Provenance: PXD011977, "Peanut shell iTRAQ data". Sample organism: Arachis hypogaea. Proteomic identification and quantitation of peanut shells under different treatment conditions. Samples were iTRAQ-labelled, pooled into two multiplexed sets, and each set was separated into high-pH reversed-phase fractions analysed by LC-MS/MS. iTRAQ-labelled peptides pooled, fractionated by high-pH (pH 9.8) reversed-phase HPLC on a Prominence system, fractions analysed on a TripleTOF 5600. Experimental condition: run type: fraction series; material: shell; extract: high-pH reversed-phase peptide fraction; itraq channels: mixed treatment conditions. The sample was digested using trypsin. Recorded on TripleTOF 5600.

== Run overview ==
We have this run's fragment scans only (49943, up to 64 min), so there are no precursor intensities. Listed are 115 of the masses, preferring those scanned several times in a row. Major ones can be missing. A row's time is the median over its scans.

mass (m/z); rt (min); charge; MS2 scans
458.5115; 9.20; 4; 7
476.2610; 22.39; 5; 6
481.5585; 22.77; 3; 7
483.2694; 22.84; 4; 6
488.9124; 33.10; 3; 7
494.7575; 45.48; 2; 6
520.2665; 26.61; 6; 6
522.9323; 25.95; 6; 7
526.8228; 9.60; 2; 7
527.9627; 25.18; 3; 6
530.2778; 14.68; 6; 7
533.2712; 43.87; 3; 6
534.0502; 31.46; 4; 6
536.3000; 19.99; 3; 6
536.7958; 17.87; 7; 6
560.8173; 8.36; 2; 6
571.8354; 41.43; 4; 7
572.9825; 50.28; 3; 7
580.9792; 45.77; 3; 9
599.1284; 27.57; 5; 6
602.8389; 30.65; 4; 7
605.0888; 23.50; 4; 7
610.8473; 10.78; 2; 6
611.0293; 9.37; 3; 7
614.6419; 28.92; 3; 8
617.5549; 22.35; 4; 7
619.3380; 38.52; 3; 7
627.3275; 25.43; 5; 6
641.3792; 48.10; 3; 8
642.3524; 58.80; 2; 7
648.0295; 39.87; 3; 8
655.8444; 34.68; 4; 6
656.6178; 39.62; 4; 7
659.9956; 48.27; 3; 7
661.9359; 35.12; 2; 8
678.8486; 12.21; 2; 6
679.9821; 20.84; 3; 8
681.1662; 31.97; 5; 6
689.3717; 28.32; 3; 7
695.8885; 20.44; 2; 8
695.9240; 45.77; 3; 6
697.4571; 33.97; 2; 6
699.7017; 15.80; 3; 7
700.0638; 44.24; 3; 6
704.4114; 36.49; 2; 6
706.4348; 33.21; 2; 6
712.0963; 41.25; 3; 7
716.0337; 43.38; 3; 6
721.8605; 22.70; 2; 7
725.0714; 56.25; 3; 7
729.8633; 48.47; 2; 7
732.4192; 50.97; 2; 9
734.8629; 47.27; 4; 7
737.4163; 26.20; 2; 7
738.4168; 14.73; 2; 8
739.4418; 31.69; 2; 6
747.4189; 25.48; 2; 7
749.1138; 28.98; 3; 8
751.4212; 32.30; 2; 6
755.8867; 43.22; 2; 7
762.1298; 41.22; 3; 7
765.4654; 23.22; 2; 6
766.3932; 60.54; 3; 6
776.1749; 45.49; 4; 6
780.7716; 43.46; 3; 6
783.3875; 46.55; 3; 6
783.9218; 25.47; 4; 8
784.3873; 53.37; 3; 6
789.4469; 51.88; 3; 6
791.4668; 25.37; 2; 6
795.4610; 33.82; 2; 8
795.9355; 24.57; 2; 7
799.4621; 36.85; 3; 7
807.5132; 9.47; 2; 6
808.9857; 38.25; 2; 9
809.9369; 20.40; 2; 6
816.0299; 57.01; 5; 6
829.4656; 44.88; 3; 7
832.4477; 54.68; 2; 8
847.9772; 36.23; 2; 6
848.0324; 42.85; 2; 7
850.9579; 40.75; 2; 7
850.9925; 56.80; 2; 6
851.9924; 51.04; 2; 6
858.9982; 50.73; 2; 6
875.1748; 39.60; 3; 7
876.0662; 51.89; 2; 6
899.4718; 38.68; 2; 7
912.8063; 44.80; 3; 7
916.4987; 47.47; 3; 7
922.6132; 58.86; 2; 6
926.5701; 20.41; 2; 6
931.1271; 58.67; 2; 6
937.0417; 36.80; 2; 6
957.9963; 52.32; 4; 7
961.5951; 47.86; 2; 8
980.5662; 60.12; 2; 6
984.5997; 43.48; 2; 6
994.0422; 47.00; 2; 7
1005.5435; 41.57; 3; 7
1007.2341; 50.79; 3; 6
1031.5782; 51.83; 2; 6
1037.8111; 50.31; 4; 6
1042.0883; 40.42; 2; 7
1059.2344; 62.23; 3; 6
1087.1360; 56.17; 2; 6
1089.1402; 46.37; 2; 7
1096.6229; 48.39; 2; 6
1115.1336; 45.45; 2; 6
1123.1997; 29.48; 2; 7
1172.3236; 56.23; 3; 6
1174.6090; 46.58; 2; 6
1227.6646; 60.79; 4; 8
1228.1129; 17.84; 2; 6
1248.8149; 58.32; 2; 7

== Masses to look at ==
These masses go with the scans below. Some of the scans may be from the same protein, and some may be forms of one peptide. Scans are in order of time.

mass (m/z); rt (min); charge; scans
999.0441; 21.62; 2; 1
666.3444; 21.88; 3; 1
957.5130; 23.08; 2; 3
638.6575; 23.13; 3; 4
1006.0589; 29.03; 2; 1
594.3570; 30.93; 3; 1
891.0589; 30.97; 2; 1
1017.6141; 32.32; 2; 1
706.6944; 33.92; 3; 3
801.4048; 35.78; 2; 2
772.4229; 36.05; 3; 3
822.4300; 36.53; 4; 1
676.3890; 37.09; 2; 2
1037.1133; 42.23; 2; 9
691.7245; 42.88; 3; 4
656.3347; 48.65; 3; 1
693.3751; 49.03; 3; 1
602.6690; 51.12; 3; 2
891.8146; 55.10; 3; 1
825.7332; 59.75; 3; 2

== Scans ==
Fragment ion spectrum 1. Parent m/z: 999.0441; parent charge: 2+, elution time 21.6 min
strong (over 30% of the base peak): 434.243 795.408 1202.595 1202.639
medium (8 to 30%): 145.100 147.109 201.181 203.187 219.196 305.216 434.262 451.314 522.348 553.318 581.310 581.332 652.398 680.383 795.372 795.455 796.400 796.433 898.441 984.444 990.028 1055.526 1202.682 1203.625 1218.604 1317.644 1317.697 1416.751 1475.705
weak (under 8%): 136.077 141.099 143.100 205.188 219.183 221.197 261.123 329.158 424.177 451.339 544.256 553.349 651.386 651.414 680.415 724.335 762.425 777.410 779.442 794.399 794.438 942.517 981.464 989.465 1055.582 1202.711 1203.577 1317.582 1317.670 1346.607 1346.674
Candidates:
- (itraq8)-EFVDPYYQEAK(itraq8), 0.99
Protein: Uncharacterized protein (Ahy_A10g048048, A0A445B455)
Ions assigned: immonium Y (136.077), internal PY (261.123), b1 (434.262), y1 (451.314), y2 (522.348), a2 (553.318), b2 (581.332), y3 (651.386), a3 (652.398), b3 (680.383), y4-NH3 (762.425), b4-H2O (777.410), y4 (779.442), b4 (795.408), y5 (942.517), precursor-H2O 2+ (990.028), b6 (1055.526), y7 (1202.639), b7 (1218.604), y8 (1317.670), b8 (1346.674), y9 (1416.751), b9 (1475.705)

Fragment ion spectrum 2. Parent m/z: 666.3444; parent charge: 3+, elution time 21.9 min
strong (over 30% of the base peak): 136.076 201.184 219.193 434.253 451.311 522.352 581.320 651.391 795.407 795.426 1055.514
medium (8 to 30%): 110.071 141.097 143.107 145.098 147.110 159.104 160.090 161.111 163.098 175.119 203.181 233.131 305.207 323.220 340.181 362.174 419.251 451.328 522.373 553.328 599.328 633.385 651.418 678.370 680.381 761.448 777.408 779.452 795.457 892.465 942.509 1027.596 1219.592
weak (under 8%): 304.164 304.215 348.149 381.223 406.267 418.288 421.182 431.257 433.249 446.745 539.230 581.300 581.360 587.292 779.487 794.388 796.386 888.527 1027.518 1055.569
Same neutral mass as scan 1, in a different charge state and at about the same time. Recurring here: that scan's b3, b4, b6, y1, y2, y3, y4 and y5.
Candidates:
- (itraq8)-EFVDPYYQEAK(itraq8), 0.99
Protein: Uncharacterized protein (Ahy_A10g048048, A0A445B455)
Ions assigned: immonium Y (136.076), y4-H2O 2+ (381.223), b1 (434.253), y1 (451.311), y2 (522.352), a2 (553.328), b2 (581.320), y3-H2O (633.385), y3 (651.391), b3 (680.381), y4-H2O (761.448), b4-H2O (777.408), y4 (779.452), b4 (795.426), b5 (892.465), y5 (942.509), b6 (1055.514)

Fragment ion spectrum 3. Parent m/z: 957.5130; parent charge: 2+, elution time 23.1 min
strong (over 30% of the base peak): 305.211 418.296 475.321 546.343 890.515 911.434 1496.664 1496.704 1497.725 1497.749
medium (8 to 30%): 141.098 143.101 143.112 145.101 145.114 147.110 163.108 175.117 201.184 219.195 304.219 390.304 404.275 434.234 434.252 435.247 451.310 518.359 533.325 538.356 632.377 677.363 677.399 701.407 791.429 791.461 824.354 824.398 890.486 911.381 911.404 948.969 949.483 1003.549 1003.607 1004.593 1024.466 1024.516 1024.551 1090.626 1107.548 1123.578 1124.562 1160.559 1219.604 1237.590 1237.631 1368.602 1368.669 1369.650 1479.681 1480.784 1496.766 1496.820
Candidates:
- (itraq8)-IGAMNVISSSSESATR, 0.99
Protein: Aspartate aminotransferase (Ahy_A06g030505, A0A445CWF5)
Ions assigned: y1 (175.117), cleaved tag (305.211), a1 (390.304), b1 (418.296), y4 (434.234), b2 (475.321), a3 (518.359), b4 (677.399), b5 (791.429), b6 (890.515), y9 (911.404), precursor-NH3 2+ (948.969), b7 (1003.607), b8 (1090.626), y11 (1123.578), y12-H2O (1219.604), y12 (1237.590), y13 (1368.669), y15-NH3 (1479.681), b12 (1480.784), y15 (1496.704)

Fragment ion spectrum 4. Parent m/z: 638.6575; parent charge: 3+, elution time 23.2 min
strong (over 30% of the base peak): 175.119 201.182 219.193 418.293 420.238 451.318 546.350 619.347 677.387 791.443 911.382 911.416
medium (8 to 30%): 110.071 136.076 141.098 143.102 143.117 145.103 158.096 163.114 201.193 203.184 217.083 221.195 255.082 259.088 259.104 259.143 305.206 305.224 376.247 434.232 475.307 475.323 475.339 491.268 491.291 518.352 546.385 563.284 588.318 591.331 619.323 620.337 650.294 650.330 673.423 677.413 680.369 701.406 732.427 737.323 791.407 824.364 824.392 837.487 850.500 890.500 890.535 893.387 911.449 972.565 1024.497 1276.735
Same neutral mass as scan 3, in a different charge state and at about the same time. Shared peaks include that scan's b1, b2, b4, b5, b6, y1, y4 and y9.
Candidates:
- (itraq8)-IGAMNVISSSSESATR, 0.99
Protein: Aspartate aminotransferase (Ahy_A06g030505, A0A445CWF5)
Ions assigned: y1 (175.119), y2-NH3 (259.143), b1 (418.293), y4 (434.232), b2 (475.323), a3 (518.352), b3 (546.350), y5 (563.284), b4 (677.387), b5 (791.443), y8 (824.364), b6 (890.500), y9-H2O (893.387), y9 (911.416), y10 (1024.497)

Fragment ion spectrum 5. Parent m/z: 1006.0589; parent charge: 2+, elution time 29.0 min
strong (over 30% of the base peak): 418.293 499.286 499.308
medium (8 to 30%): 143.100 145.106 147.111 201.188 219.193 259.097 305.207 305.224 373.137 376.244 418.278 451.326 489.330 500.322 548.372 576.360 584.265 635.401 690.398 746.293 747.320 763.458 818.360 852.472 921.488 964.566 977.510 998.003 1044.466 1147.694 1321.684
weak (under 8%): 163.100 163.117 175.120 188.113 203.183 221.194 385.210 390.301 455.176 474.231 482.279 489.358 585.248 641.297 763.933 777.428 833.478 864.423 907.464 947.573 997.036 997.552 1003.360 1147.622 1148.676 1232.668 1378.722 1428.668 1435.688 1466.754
Candidates:
- (itraq8)-IASNSGSILSYDPNLR, 0.99
Protein: fructokinase (Ahy_B05g074113, A0A444YXX5)
Ions assigned: y1 (175.120), y3-NH3 (385.210), a1 (390.301), b1 (418.293), y4-NH3 (482.279), b2 (489.330), y4 (499.308), a3 (548.372), b3 (576.360), b4 (690.398), b5 (777.428), y7 (864.423), b7 (921.488), y8 (977.510), precursor-H2O 2+ (997.036), y12 (1321.684), y13 (1435.688)

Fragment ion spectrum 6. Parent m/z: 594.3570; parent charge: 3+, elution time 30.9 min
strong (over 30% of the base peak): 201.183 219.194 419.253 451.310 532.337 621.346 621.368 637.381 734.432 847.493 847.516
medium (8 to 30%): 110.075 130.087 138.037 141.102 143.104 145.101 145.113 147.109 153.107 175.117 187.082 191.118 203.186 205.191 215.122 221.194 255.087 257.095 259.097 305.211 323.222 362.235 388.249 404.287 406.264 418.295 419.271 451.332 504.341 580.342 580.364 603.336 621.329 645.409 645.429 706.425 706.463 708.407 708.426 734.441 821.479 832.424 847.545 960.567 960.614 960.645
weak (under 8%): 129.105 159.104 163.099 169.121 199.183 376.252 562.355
Candidates:
- (itraq8)-TTNLLLLAGEK(itraq8), 0.90
- (itraq8)-TTNLLILAGEK(itraq8), 0.05
I/L variants: identical fragment masses.
Protein: aspartate kinase (Ahy_A06g029498, A0A445CTJ3)
Ions assigned under the best match: cleaved tag (305.211), b1 (406.264), y1 (451.310), y2-H2O (562.355), y2 (580.364), b3-H2O (603.336), b3 (621.346), y3 (637.381), y4 (708.426), b4 (734.432), b5 (847.516), b6 (960.614)

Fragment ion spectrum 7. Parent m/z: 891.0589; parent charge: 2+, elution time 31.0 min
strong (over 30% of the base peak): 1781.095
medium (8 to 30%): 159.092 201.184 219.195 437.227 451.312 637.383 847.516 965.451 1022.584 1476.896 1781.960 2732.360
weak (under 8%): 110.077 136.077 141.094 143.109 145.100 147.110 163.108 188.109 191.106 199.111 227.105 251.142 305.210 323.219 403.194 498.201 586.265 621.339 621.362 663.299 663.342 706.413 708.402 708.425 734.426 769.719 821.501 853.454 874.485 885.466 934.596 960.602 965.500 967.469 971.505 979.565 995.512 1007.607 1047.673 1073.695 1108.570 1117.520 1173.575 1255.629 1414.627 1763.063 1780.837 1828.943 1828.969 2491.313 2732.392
Same neutral mass as scan 6, at another charge and at about the same time. Shared peaks include scan 6's b4, b5, b6, y1, y3 and y4.
Candidates:
- (itraq8)-TTNLLLLAGEK(itraq8), 0.90
- (itraq8)-TTNLLILAGEK(itraq8), 0.05
I/L variants: identical fragment masses.
Protein: aspartate kinase (Ahy_A06g029498, A0A445CTJ3)
Ions assigned under the best match: y1 (451.312), b3 (621.362), y3 (637.383), y4 (708.425), b4 (734.426), y5 (821.501), b5 (847.516), y6 (934.596), b6 (960.602), y7 (1047.673), b7 (1073.695), precursor (1781.095)

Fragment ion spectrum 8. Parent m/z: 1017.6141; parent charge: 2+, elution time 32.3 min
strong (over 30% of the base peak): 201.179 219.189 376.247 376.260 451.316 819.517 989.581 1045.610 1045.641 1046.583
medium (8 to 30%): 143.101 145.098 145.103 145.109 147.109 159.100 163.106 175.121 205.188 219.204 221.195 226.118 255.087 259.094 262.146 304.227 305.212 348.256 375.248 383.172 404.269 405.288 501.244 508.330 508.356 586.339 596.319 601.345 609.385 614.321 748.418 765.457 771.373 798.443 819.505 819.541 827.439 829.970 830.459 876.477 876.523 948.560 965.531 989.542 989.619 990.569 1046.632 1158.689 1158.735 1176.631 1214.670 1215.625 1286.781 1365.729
Candidates:
- (itraq8)-APQFQLPEPLTGK(itraq8), 0.99
Protein: Thioredoxin domain-containing protein (Ahy_A07g033959, A0A445CAX1)
Ions assigned: cleaved tag (305.212), a1 (348.256), b1 (376.247), y1 (451.316), internal PQFQ (501.244), y2 (508.330), b3 (601.345), y3 (609.385), internal PQFQL (614.321), b4 (748.418), y5 (819.517), y12 2+ (829.970), b5 (876.477), y6 (948.560), b6 (989.581), y7 (1045.610), y8 (1158.689)

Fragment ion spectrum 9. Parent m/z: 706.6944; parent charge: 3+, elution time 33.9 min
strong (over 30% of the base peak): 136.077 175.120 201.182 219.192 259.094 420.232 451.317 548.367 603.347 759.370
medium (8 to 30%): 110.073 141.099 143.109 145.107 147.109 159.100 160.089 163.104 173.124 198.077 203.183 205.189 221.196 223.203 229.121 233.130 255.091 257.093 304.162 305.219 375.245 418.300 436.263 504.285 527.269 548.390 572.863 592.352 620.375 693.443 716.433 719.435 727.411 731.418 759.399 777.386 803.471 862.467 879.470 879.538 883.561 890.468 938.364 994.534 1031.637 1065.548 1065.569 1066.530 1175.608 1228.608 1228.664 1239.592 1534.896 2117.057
Candidates:
- (itraq8)-HSM(ox)TLYADYIVESLR, 0.98
Protein: inorganic diphosphatase (Ahy_B06g082007, A0A444YMT7)
Ions assigned: immonium H (110.073), immonium Y (136.077), y1 (175.120), y4 (504.285), b6 2+ (527.269), y5 (603.347), y6 (716.433), b4-H2O (759.370), b4 (777.386), y7-NH3 (862.467), b5 (890.468), y8 (994.534), y9 (1065.548), y10 (1228.608), b8 (1239.592)

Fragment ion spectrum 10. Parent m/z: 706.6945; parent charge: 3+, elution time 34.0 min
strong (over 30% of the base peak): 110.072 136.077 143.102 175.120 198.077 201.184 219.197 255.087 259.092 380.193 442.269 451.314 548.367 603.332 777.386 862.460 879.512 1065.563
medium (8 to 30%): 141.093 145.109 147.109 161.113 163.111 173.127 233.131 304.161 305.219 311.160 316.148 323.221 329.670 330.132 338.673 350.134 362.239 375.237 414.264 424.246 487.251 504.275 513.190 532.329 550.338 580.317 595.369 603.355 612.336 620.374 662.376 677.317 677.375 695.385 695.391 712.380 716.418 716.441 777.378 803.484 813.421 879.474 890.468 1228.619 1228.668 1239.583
The same precursor as scan 9 and at about the same time. Recurring here: that scan's b5, b8, y1, y4, y5, y6, y9 and y10.
Candidates:
- (itraq8)-HSM(ox)TLYADYIVESLR, 0.99
Protein: inorganic diphosphatase (Ahy_B06g082007, A0A444YMT7)
Ions assigned: immonium H (110.072), immonium Y (136.077), y1 (175.120), internal VES (316.148), b3-H2O 2+ (329.670), b3 2+ (338.673), internal YAD (350.134), y3 (375.237), b4-H2O 2+ (380.193), b1 (442.269), y4-NH3 (487.251), y4 (504.275), y5 (603.355), b3-CH4SO (612.336), y6 (716.441), b4 (777.386), y7-NH3 (862.460), b5 (890.468), y9 (1065.563), y10 (1228.619), b8 (1239.583)

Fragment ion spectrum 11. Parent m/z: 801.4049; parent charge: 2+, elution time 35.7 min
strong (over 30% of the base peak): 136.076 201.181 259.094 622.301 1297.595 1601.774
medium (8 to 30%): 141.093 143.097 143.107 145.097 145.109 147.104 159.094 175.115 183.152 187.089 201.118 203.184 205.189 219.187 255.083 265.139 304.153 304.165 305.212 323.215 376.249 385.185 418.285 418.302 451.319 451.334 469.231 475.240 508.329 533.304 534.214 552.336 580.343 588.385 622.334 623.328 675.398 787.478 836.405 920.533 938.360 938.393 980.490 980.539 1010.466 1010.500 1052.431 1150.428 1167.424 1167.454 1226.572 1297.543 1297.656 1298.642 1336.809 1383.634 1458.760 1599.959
Candidates:
- (itraq8)-AGFGEVDFGWGR, 0.90
Protein: Benzyl alcohol O-benzoyltransferase (Ahy_B08g089998, A0A444XZD6)
Ions assigned: immonium W (159.094), cleaved tag (305.212), b1 (376.249), y4 (475.240), a3 (552.336), b3 (580.343), y5 (622.301), y7 (836.405), b7 (980.490), y11 (1226.572)

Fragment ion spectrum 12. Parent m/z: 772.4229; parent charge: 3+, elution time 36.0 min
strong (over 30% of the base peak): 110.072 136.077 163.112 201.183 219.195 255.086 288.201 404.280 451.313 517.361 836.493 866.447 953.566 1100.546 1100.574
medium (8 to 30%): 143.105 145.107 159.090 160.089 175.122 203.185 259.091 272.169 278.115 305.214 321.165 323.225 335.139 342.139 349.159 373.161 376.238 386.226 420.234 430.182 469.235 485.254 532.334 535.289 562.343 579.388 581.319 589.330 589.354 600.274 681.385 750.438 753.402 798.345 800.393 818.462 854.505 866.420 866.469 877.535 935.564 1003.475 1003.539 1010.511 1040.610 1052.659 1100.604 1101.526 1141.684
Candidates:
- (itraq8)-VLYSSVVYPHNYGFIPR, 0.99
Protein: inorganic diphosphatase (Ahy_B06g082007, A0A444YMT7)
Ions assigned: immonium H (110.072), immonium Y (136.077), y1 (175.122), y2 (272.169), cleaved tag (305.214), internal NYG (335.139), b1 (404.280), b2 (517.361), y4 (532.334), y5 (589.354), b5-H2O (836.493), b5 (854.505), y7 (866.447), b6-H2O (935.564), b6 (953.566), y9 (1100.574)

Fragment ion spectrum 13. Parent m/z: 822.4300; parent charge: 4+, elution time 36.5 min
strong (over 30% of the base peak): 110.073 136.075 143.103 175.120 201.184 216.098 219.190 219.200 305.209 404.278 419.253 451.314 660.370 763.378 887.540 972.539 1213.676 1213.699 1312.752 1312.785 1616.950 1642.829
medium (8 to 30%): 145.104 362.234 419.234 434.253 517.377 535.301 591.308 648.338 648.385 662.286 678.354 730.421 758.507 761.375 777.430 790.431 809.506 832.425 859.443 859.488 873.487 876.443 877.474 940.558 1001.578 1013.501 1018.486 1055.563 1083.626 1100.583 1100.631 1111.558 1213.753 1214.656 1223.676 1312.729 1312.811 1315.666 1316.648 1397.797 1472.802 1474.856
Candidates:
- (itraq8)-GTQSPIIK(itraq8)DEYC(cam)LC(cam)HLATGDMLR, 0.90
Protein: adenylate kinase (Ahy_A01g002415, A0A445ER63)
Ions assigned: immonium H (110.073), immonium Y (136.075), y1 (175.120), cleaved tag (305.209), b1 (362.234), y3 (419.234), b4-H2O (660.370), y7 (763.378), y8-NH3 (859.443), y8 (876.443), b7 (1001.578), y9 (1013.501)

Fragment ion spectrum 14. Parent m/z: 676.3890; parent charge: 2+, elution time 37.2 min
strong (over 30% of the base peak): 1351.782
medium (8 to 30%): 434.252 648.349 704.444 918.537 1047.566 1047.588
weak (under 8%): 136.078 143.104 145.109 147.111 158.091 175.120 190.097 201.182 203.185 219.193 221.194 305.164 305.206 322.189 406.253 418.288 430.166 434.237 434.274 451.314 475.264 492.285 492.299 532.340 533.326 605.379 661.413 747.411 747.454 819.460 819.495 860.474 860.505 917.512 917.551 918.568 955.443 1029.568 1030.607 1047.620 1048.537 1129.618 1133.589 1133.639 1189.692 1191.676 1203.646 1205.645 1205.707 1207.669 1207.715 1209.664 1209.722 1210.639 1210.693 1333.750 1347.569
Candidates:
- (itraq8)-EVDVIGIFR, 0.99
Protein: Enoyl reductase (ER) domain-containing protein (Ahy_A05g022071, A0A445CZL0)
Ions assigned: y1-NH3 (158.091), y1 (175.120), y2-NH3 (305.164), y2 (322.189), a1 (406.253), b1 (434.252), y4-NH3 (475.264), y4 (492.299), b2 (533.326), y5 (605.379), b3 (648.349), y6 (704.444), b4 (747.411), y7 (819.460), b5 (860.505), b6 (917.512), y8 (918.537), b7 (1030.607), precursor (1351.782)

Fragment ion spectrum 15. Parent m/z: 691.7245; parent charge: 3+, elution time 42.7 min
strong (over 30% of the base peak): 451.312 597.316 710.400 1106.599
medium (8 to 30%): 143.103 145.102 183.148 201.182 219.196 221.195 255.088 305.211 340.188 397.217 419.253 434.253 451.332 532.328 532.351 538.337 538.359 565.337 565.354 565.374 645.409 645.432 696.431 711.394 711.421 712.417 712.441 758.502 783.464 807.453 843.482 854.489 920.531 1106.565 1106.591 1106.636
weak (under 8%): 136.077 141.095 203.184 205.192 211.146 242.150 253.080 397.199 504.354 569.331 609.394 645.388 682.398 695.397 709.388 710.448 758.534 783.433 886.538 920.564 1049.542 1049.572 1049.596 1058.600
Candidates:
- (itraq8)-EYLPIEGLAAFNK(itraq8), 0.99
Protein: Aspartate aminotransferase (Ahy_A06g030505, A0A445CWF5)
Ions assigned: immonium Y (136.077), internal GLA (242.150), cleaved tag (305.211), internal PIE (340.188), b1 (434.253), y1 (451.312), y2 (565.354), a2 (569.331), b2 (597.316), y10 2+ (682.398), y3-NH3 (695.397), b3 (710.400), y3 (712.441), y4 (783.464), b4 (807.453), y5 (854.489), b5 (920.531), b6 (1049.572), b7 (1106.599)

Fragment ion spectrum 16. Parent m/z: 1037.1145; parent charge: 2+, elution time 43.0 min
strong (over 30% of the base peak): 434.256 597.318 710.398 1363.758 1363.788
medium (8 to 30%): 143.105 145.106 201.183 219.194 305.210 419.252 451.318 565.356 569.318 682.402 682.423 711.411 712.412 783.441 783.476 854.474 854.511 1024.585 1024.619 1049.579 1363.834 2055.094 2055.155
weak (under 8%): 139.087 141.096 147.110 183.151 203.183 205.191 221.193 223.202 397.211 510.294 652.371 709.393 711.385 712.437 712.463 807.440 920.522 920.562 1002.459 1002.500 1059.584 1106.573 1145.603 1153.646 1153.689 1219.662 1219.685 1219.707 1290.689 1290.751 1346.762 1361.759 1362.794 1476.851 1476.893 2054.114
Same neutral mass as scan 15, in a different charge state and at about the same time. The peaks in common include that scan's b4, b5, b6, y1, y2, y3, y4 and y10 2+.
Candidates:
- (itraq8)-EYLPIEGLAAFNK(itraq8), 0.99
Protein: Aspartate aminotransferase (Ahy_A06g030505, A0A445CWF5)
Ions assigned: cleaved tag (305.210), b1 (434.256), y1 (451.318), internal PIEGL (510.294), y2 (565.356), a2 (569.318), b2 (597.318), y10 2+ (682.402), b3 (710.398), y3 (712.437), y4 (783.476), b4 (807.440), y5 (854.511), b5 (920.522), y7 (1024.619), b6 (1049.579), y8 (1153.646), b8 (1219.685), y10-NH3 (1346.762), b10 (1361.759), y10 (1363.788), y11 (1476.893)

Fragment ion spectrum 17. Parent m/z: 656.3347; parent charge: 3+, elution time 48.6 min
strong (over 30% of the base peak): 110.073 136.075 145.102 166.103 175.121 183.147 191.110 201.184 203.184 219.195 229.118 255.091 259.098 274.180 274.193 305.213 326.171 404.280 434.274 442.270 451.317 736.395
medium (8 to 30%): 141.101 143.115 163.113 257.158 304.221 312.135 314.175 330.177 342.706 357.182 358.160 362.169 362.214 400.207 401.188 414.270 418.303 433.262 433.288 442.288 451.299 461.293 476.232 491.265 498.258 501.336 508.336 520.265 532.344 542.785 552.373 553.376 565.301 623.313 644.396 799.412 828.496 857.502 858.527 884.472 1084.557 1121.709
Candidates:
- (itraq8)-HLEDLGDFLFSDVR, 0.99
Protein: MACPF domain-containing protein (Ahy_B03g061803, A0A444ZS42)
Ions assigned: immonium H (110.073), y1 (175.121), y2-NH3 (257.158), y2 (274.193), cleaved tag (305.213), b3 2+ (342.706), internal LED (358.160), a1 (414.270), b1 (442.270), b7 2+ (542.785), y5 (623.313), y6 (736.395), b4 (799.412), b7 (1084.557)

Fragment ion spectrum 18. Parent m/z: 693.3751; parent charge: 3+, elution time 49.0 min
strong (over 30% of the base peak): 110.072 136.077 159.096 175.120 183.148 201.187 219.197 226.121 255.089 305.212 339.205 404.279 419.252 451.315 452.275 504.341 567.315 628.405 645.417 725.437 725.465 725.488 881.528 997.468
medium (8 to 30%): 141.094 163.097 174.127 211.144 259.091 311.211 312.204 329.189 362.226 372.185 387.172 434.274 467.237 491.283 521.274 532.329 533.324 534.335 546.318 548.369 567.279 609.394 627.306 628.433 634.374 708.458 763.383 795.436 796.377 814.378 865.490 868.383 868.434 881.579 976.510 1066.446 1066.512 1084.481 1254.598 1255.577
Candidates:
- (itraq8)-FDWDESIGVPGAIIVR, 0.99
Protein: Lipoxygenase (Ahy_A09g042344, A0A445BFL9)
Ions assigned: y1 (175.120), cleaved tag (305.212), b1 (452.275), y11-H2O 2+ (532.329), b2 (567.315), y6 (628.405), y7 (725.465), b5 (997.468), b6 (1084.481), b8 (1254.598)

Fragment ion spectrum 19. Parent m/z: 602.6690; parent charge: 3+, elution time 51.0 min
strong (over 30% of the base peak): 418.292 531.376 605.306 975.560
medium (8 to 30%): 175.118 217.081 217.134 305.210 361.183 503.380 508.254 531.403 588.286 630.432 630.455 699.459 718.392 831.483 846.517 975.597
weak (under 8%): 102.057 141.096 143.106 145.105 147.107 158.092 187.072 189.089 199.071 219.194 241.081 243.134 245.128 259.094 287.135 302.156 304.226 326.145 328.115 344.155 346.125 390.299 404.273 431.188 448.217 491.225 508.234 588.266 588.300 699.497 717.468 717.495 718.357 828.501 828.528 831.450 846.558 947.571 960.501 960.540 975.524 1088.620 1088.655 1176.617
Candidates:
- (itraq8)-LLVSEELLPFGER, 0.99
Protein: phosphoenolpyruvate carboxylase (Ahy_B02g057774, A0A445ACW6)
Ions assigned: y1-NH3 (158.092), y1 (175.118), internal GE (187.072), internal SE-H2O (199.071), internal SE (217.081), internal PF-CO (217.134), internal EE-H2O (241.081), internal EL (243.134), internal PF (245.128), internal EE (259.094), y2-NH3 (287.135), cleaved tag (305.210), internal SEE-H2O (328.115), y3-NH3 (344.155), internal SEE (346.125), y3 (361.183), a1 (390.299), b1 (418.292), internal PFGE (431.188), y4-NH3 (491.225), a2 (503.380), y4 (508.254), b2 (531.376), y5-NH3 (588.286), y5 (605.306), b3 (630.455), b4-H2O (699.459), b4 (717.468), y6 (718.392), b5-H2O (828.501), y7 (831.483), b5 (846.517), a6 (947.571), y8 (960.501), b6 (975.560), b7 (1088.655)

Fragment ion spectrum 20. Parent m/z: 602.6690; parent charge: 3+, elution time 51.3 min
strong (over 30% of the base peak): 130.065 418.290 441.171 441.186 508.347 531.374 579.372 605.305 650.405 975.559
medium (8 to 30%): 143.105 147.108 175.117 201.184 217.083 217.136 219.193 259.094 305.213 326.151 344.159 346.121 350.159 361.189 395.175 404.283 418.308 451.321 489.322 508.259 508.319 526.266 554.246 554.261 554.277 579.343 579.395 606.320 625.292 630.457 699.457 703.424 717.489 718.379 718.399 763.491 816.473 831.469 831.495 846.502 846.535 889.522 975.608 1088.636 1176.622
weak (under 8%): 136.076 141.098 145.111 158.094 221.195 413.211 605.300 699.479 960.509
The same precursor as scan 19 and at about the same time. The peaks in common include that scan's b7, y1, y3, y4, y5, y6, y7 and y8.
Candidates:
- (itraq8)-LLVSEELLPFGER, 0.99
Protein: phosphoenolpyruvate carboxylase (Ahy_B02g057774, A0A445ACW6)
Ions assigned: y1-NH3 (158.094), y1 (175.117), cleaved tag (305.213), y3-NH3 (344.159), internal SEE (346.121), y3 (361.189), b1 (418.290), y4 (508.259), b2 (531.374), y5 (605.305), b3 (630.457), b4-H2O (699.479), b4 (717.489), y6 (718.379), y7 (831.469), b5 (846.535), y8 (960.509), b6 (975.559), b7 (1088.636)

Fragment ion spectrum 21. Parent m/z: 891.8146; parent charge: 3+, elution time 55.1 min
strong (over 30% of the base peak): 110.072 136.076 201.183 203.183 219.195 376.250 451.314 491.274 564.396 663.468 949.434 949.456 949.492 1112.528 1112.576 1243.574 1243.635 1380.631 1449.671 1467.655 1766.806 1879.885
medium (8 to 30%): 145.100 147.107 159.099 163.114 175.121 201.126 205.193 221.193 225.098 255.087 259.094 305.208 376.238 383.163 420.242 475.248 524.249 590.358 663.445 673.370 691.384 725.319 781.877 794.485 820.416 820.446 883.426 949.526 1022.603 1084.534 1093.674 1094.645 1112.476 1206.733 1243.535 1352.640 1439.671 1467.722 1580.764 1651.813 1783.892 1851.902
Candidates:
- (itraq8)-ADVTEEYMHSIADLMVLK(itraq8), 0.99
Protein: Benzyl alcohol O-benzoyltransferase (Ahy_B08g089998, A0A444XZD6)
Ions assigned: immonium H (110.072), immonium Y (136.076), internal HS (225.098), cleaved tag (305.208), b1 (376.250), y1 (451.314), b2 (491.274), y2 (564.396), y3 (663.468), b4-H2O (673.370), b4 (691.384), b10-H2O 2+ (725.319), b11-H2O 2+ (781.877), b5 (820.446), b6 (949.492), y6 (1022.603), a7 (1084.534), y7 (1093.674), b7 (1112.528), y8 (1206.733), b8 (1243.574), a9 (1352.640), b9 (1380.631), a10 (1439.671), b10-H2O (1449.671), b10 (1467.655), b11 (1580.764), b12 (1651.813), b13 (1766.806), a14 (1851.902), b14 (1879.885)

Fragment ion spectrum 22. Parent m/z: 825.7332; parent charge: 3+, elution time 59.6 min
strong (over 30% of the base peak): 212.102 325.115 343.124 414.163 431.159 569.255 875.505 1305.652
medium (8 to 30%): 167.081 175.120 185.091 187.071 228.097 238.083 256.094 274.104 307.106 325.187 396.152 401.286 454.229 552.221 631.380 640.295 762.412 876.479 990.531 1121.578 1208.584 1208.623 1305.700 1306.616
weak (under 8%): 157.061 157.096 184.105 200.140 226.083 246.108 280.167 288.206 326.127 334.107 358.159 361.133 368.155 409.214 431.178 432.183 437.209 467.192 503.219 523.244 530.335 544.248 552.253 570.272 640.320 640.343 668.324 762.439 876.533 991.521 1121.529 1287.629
Candidates:
- (ac)-GSSSAAPNLEDVPSMDLMTELLR, 0.99
Protein: adenylate kinase (Ahy_A01g002415, A0A445ER63)
Ions assigned: internal PS-CO (157.096), internal PS-H2O (167.081), y1 (175.120), internal PS (185.091), b2 (187.071), internal PN (212.102), a3 (246.108), b3-H2O (256.094), b3 (274.104), y2 (288.206), internal PNL (325.187), internal SMD (334.107), b4-H2O (343.124), internal LED (358.159), b4 (361.133), y3 (401.286), b5-H2O (414.163), internal PSMD (431.159), internal PNLE (454.229), b6 (503.219), y4 (530.335), internal PSMDL (544.248), internal PNLED (569.255), y5 (631.380), internal PNLEDV (668.324), y6 (762.412), y7 (875.505), y8 (990.531), y9 (1121.578), y10 (1208.584), y11-H2O (1287.629), y11 (1305.652)

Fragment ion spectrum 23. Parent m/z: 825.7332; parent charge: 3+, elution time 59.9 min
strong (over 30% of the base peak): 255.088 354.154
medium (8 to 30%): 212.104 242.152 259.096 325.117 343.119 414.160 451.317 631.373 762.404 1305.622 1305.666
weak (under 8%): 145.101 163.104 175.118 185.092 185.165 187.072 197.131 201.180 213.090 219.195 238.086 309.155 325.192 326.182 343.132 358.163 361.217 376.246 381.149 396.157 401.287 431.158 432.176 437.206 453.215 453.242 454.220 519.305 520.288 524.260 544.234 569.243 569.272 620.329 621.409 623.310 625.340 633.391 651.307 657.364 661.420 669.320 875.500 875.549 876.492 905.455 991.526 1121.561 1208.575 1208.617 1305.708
The same precursor as scan 22 and at about the same time. Shared peaks include scan 22's b2, y1, y3, y5, y6, y7, y9 and y11.
Candidates:
- (ac)-GSSSAAPNLEDVPSMDLMTELLR, 0.90
Protein: adenylate kinase (Ahy_A01g002415, A0A445ER63)
Ions assigned: y1 (175.118), b2 (187.072), b4-H2O (343.119), y3 (401.287), b5-H2O (414.160), b5 (432.176), y5 (631.373), y6 (762.404), y7 (875.500), y9 (1121.561), y10 (1208.617), y11 (1305.666)

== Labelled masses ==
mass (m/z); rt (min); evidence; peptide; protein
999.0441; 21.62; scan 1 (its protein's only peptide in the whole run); (itraq8)-EFVDPYYQEAK(itraq8); Uncharacterized protein (A0A445B455) (rests on one peptide)
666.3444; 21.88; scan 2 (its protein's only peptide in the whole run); (itraq8)-EFVDPYYQEAK(itraq8); Uncharacterized protein (A0A445B455) (rests on one peptide)
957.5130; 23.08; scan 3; (itraq8)-IGAMNVISSSSESATR; Aspartate aminotransferase (A0A445CWF5)
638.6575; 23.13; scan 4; (itraq8)-IGAMNVISSSSESATR; Aspartate aminotransferase (A0A445CWF5)
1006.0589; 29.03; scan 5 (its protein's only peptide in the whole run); (itraq8)-IASNSGSILSYDPNLR; fructokinase (A0A444YXX5) (rests on one peptide)
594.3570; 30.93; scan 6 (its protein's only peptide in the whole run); (itraq8)-TTNLLLLAGEK(itraq8); aspartate kinase (A0A445CTJ3) (rests on one peptide)
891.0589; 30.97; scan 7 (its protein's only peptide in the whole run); (itraq8)-TTNLLLLAGEK(itraq8); aspartate kinase (A0A445CTJ3) (rests on one peptide)
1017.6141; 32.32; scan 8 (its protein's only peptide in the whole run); (itraq8)-APQFQLPEPLTGK(itraq8); Thioredoxin domain-containing protein (A0A445CAX1) (rests on one peptide)
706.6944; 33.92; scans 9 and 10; (itraq8)-HSM(ox)TLYADYIVESLR; inorganic diphosphatase (A0A444YMT7)
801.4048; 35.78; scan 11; (itraq8)-AGFGEVDFGWGR; Benzyl alcohol O-benzoyltransferase (A0A444XZD6)
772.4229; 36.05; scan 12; (itraq8)-VLYSSVVYPHNYGFIPR; inorganic diphosphatase (A0A444YMT7)
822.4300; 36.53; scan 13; (itraq8)-GTQSPIIK(itraq8)DEYC(cam)LC(cam)HLATGDMLR; adenylate kinase (A0A445ER63)
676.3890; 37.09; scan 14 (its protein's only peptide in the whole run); (itraq8)-EVDVIGIFR; Enoyl reductase (ER) domain-containing protein (A0A445CZL0) (rests on one peptide)
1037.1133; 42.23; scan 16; (itraq8)-EYLPIEGLAAFNK(itraq8); Aspartate aminotransferase (A0A445CWF5)
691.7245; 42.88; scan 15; (itraq8)-EYLPIEGLAAFNK(itraq8); Aspartate aminotransferase (A0A445CWF5)
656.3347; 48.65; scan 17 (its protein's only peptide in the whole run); (itraq8)-HLEDLGDFLFSDVR; MACPF domain-containing protein (A0A444ZS42) (rests on one peptide)
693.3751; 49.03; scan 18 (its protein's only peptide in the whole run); (itraq8)-FDWDESIGVPGAIIVR; Lipoxygenase (A0A445BFL9) (rests on one peptide)
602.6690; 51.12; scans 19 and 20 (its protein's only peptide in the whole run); (itraq8)-LLVSEELLPFGER; phosphoenolpyruvate carboxylase (A0A445ACW6) (rests on one peptide)
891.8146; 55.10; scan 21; (itraq8)-ADVTEEYMHSIADLMVLK(itraq8); Benzyl alcohol O-benzoyltransferase (A0A444XZD6)
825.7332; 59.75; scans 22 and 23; (ac)-GSSSAAPNLEDVPSMDLMTELLR; adenylate kinase (A0A445ER63)

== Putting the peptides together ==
- Scans 3, 4, 15 and 16: 2 peptides of Aspartate aminotransferase (Ahy_A06g030505, A0A445CWF5). These scans cover residues 126-138 and 318-333 of its 464 residues.
- Scans 9, 10 and 12: 2 peptides of inorganic diphosphatase (Ahy_B06g082007, A0A444YMT7). These scans cover residues 152-168 and 275-289 of its 290 residues.
- Scans 11 and 21: 2 peptides of Benzyl alcohol O-benzoyltransferase (Ahy_B08g089998, A0A444XZD6). These scans cover residues 341-358 and 377-388 of its 462 residues.
- Scans 13, 22 and 23: 2 peptides of adenylate kinase (Ahy_A01g002415, A0A445ER63). These scans cover residues 2-24 and 47-69 of its 247 residues.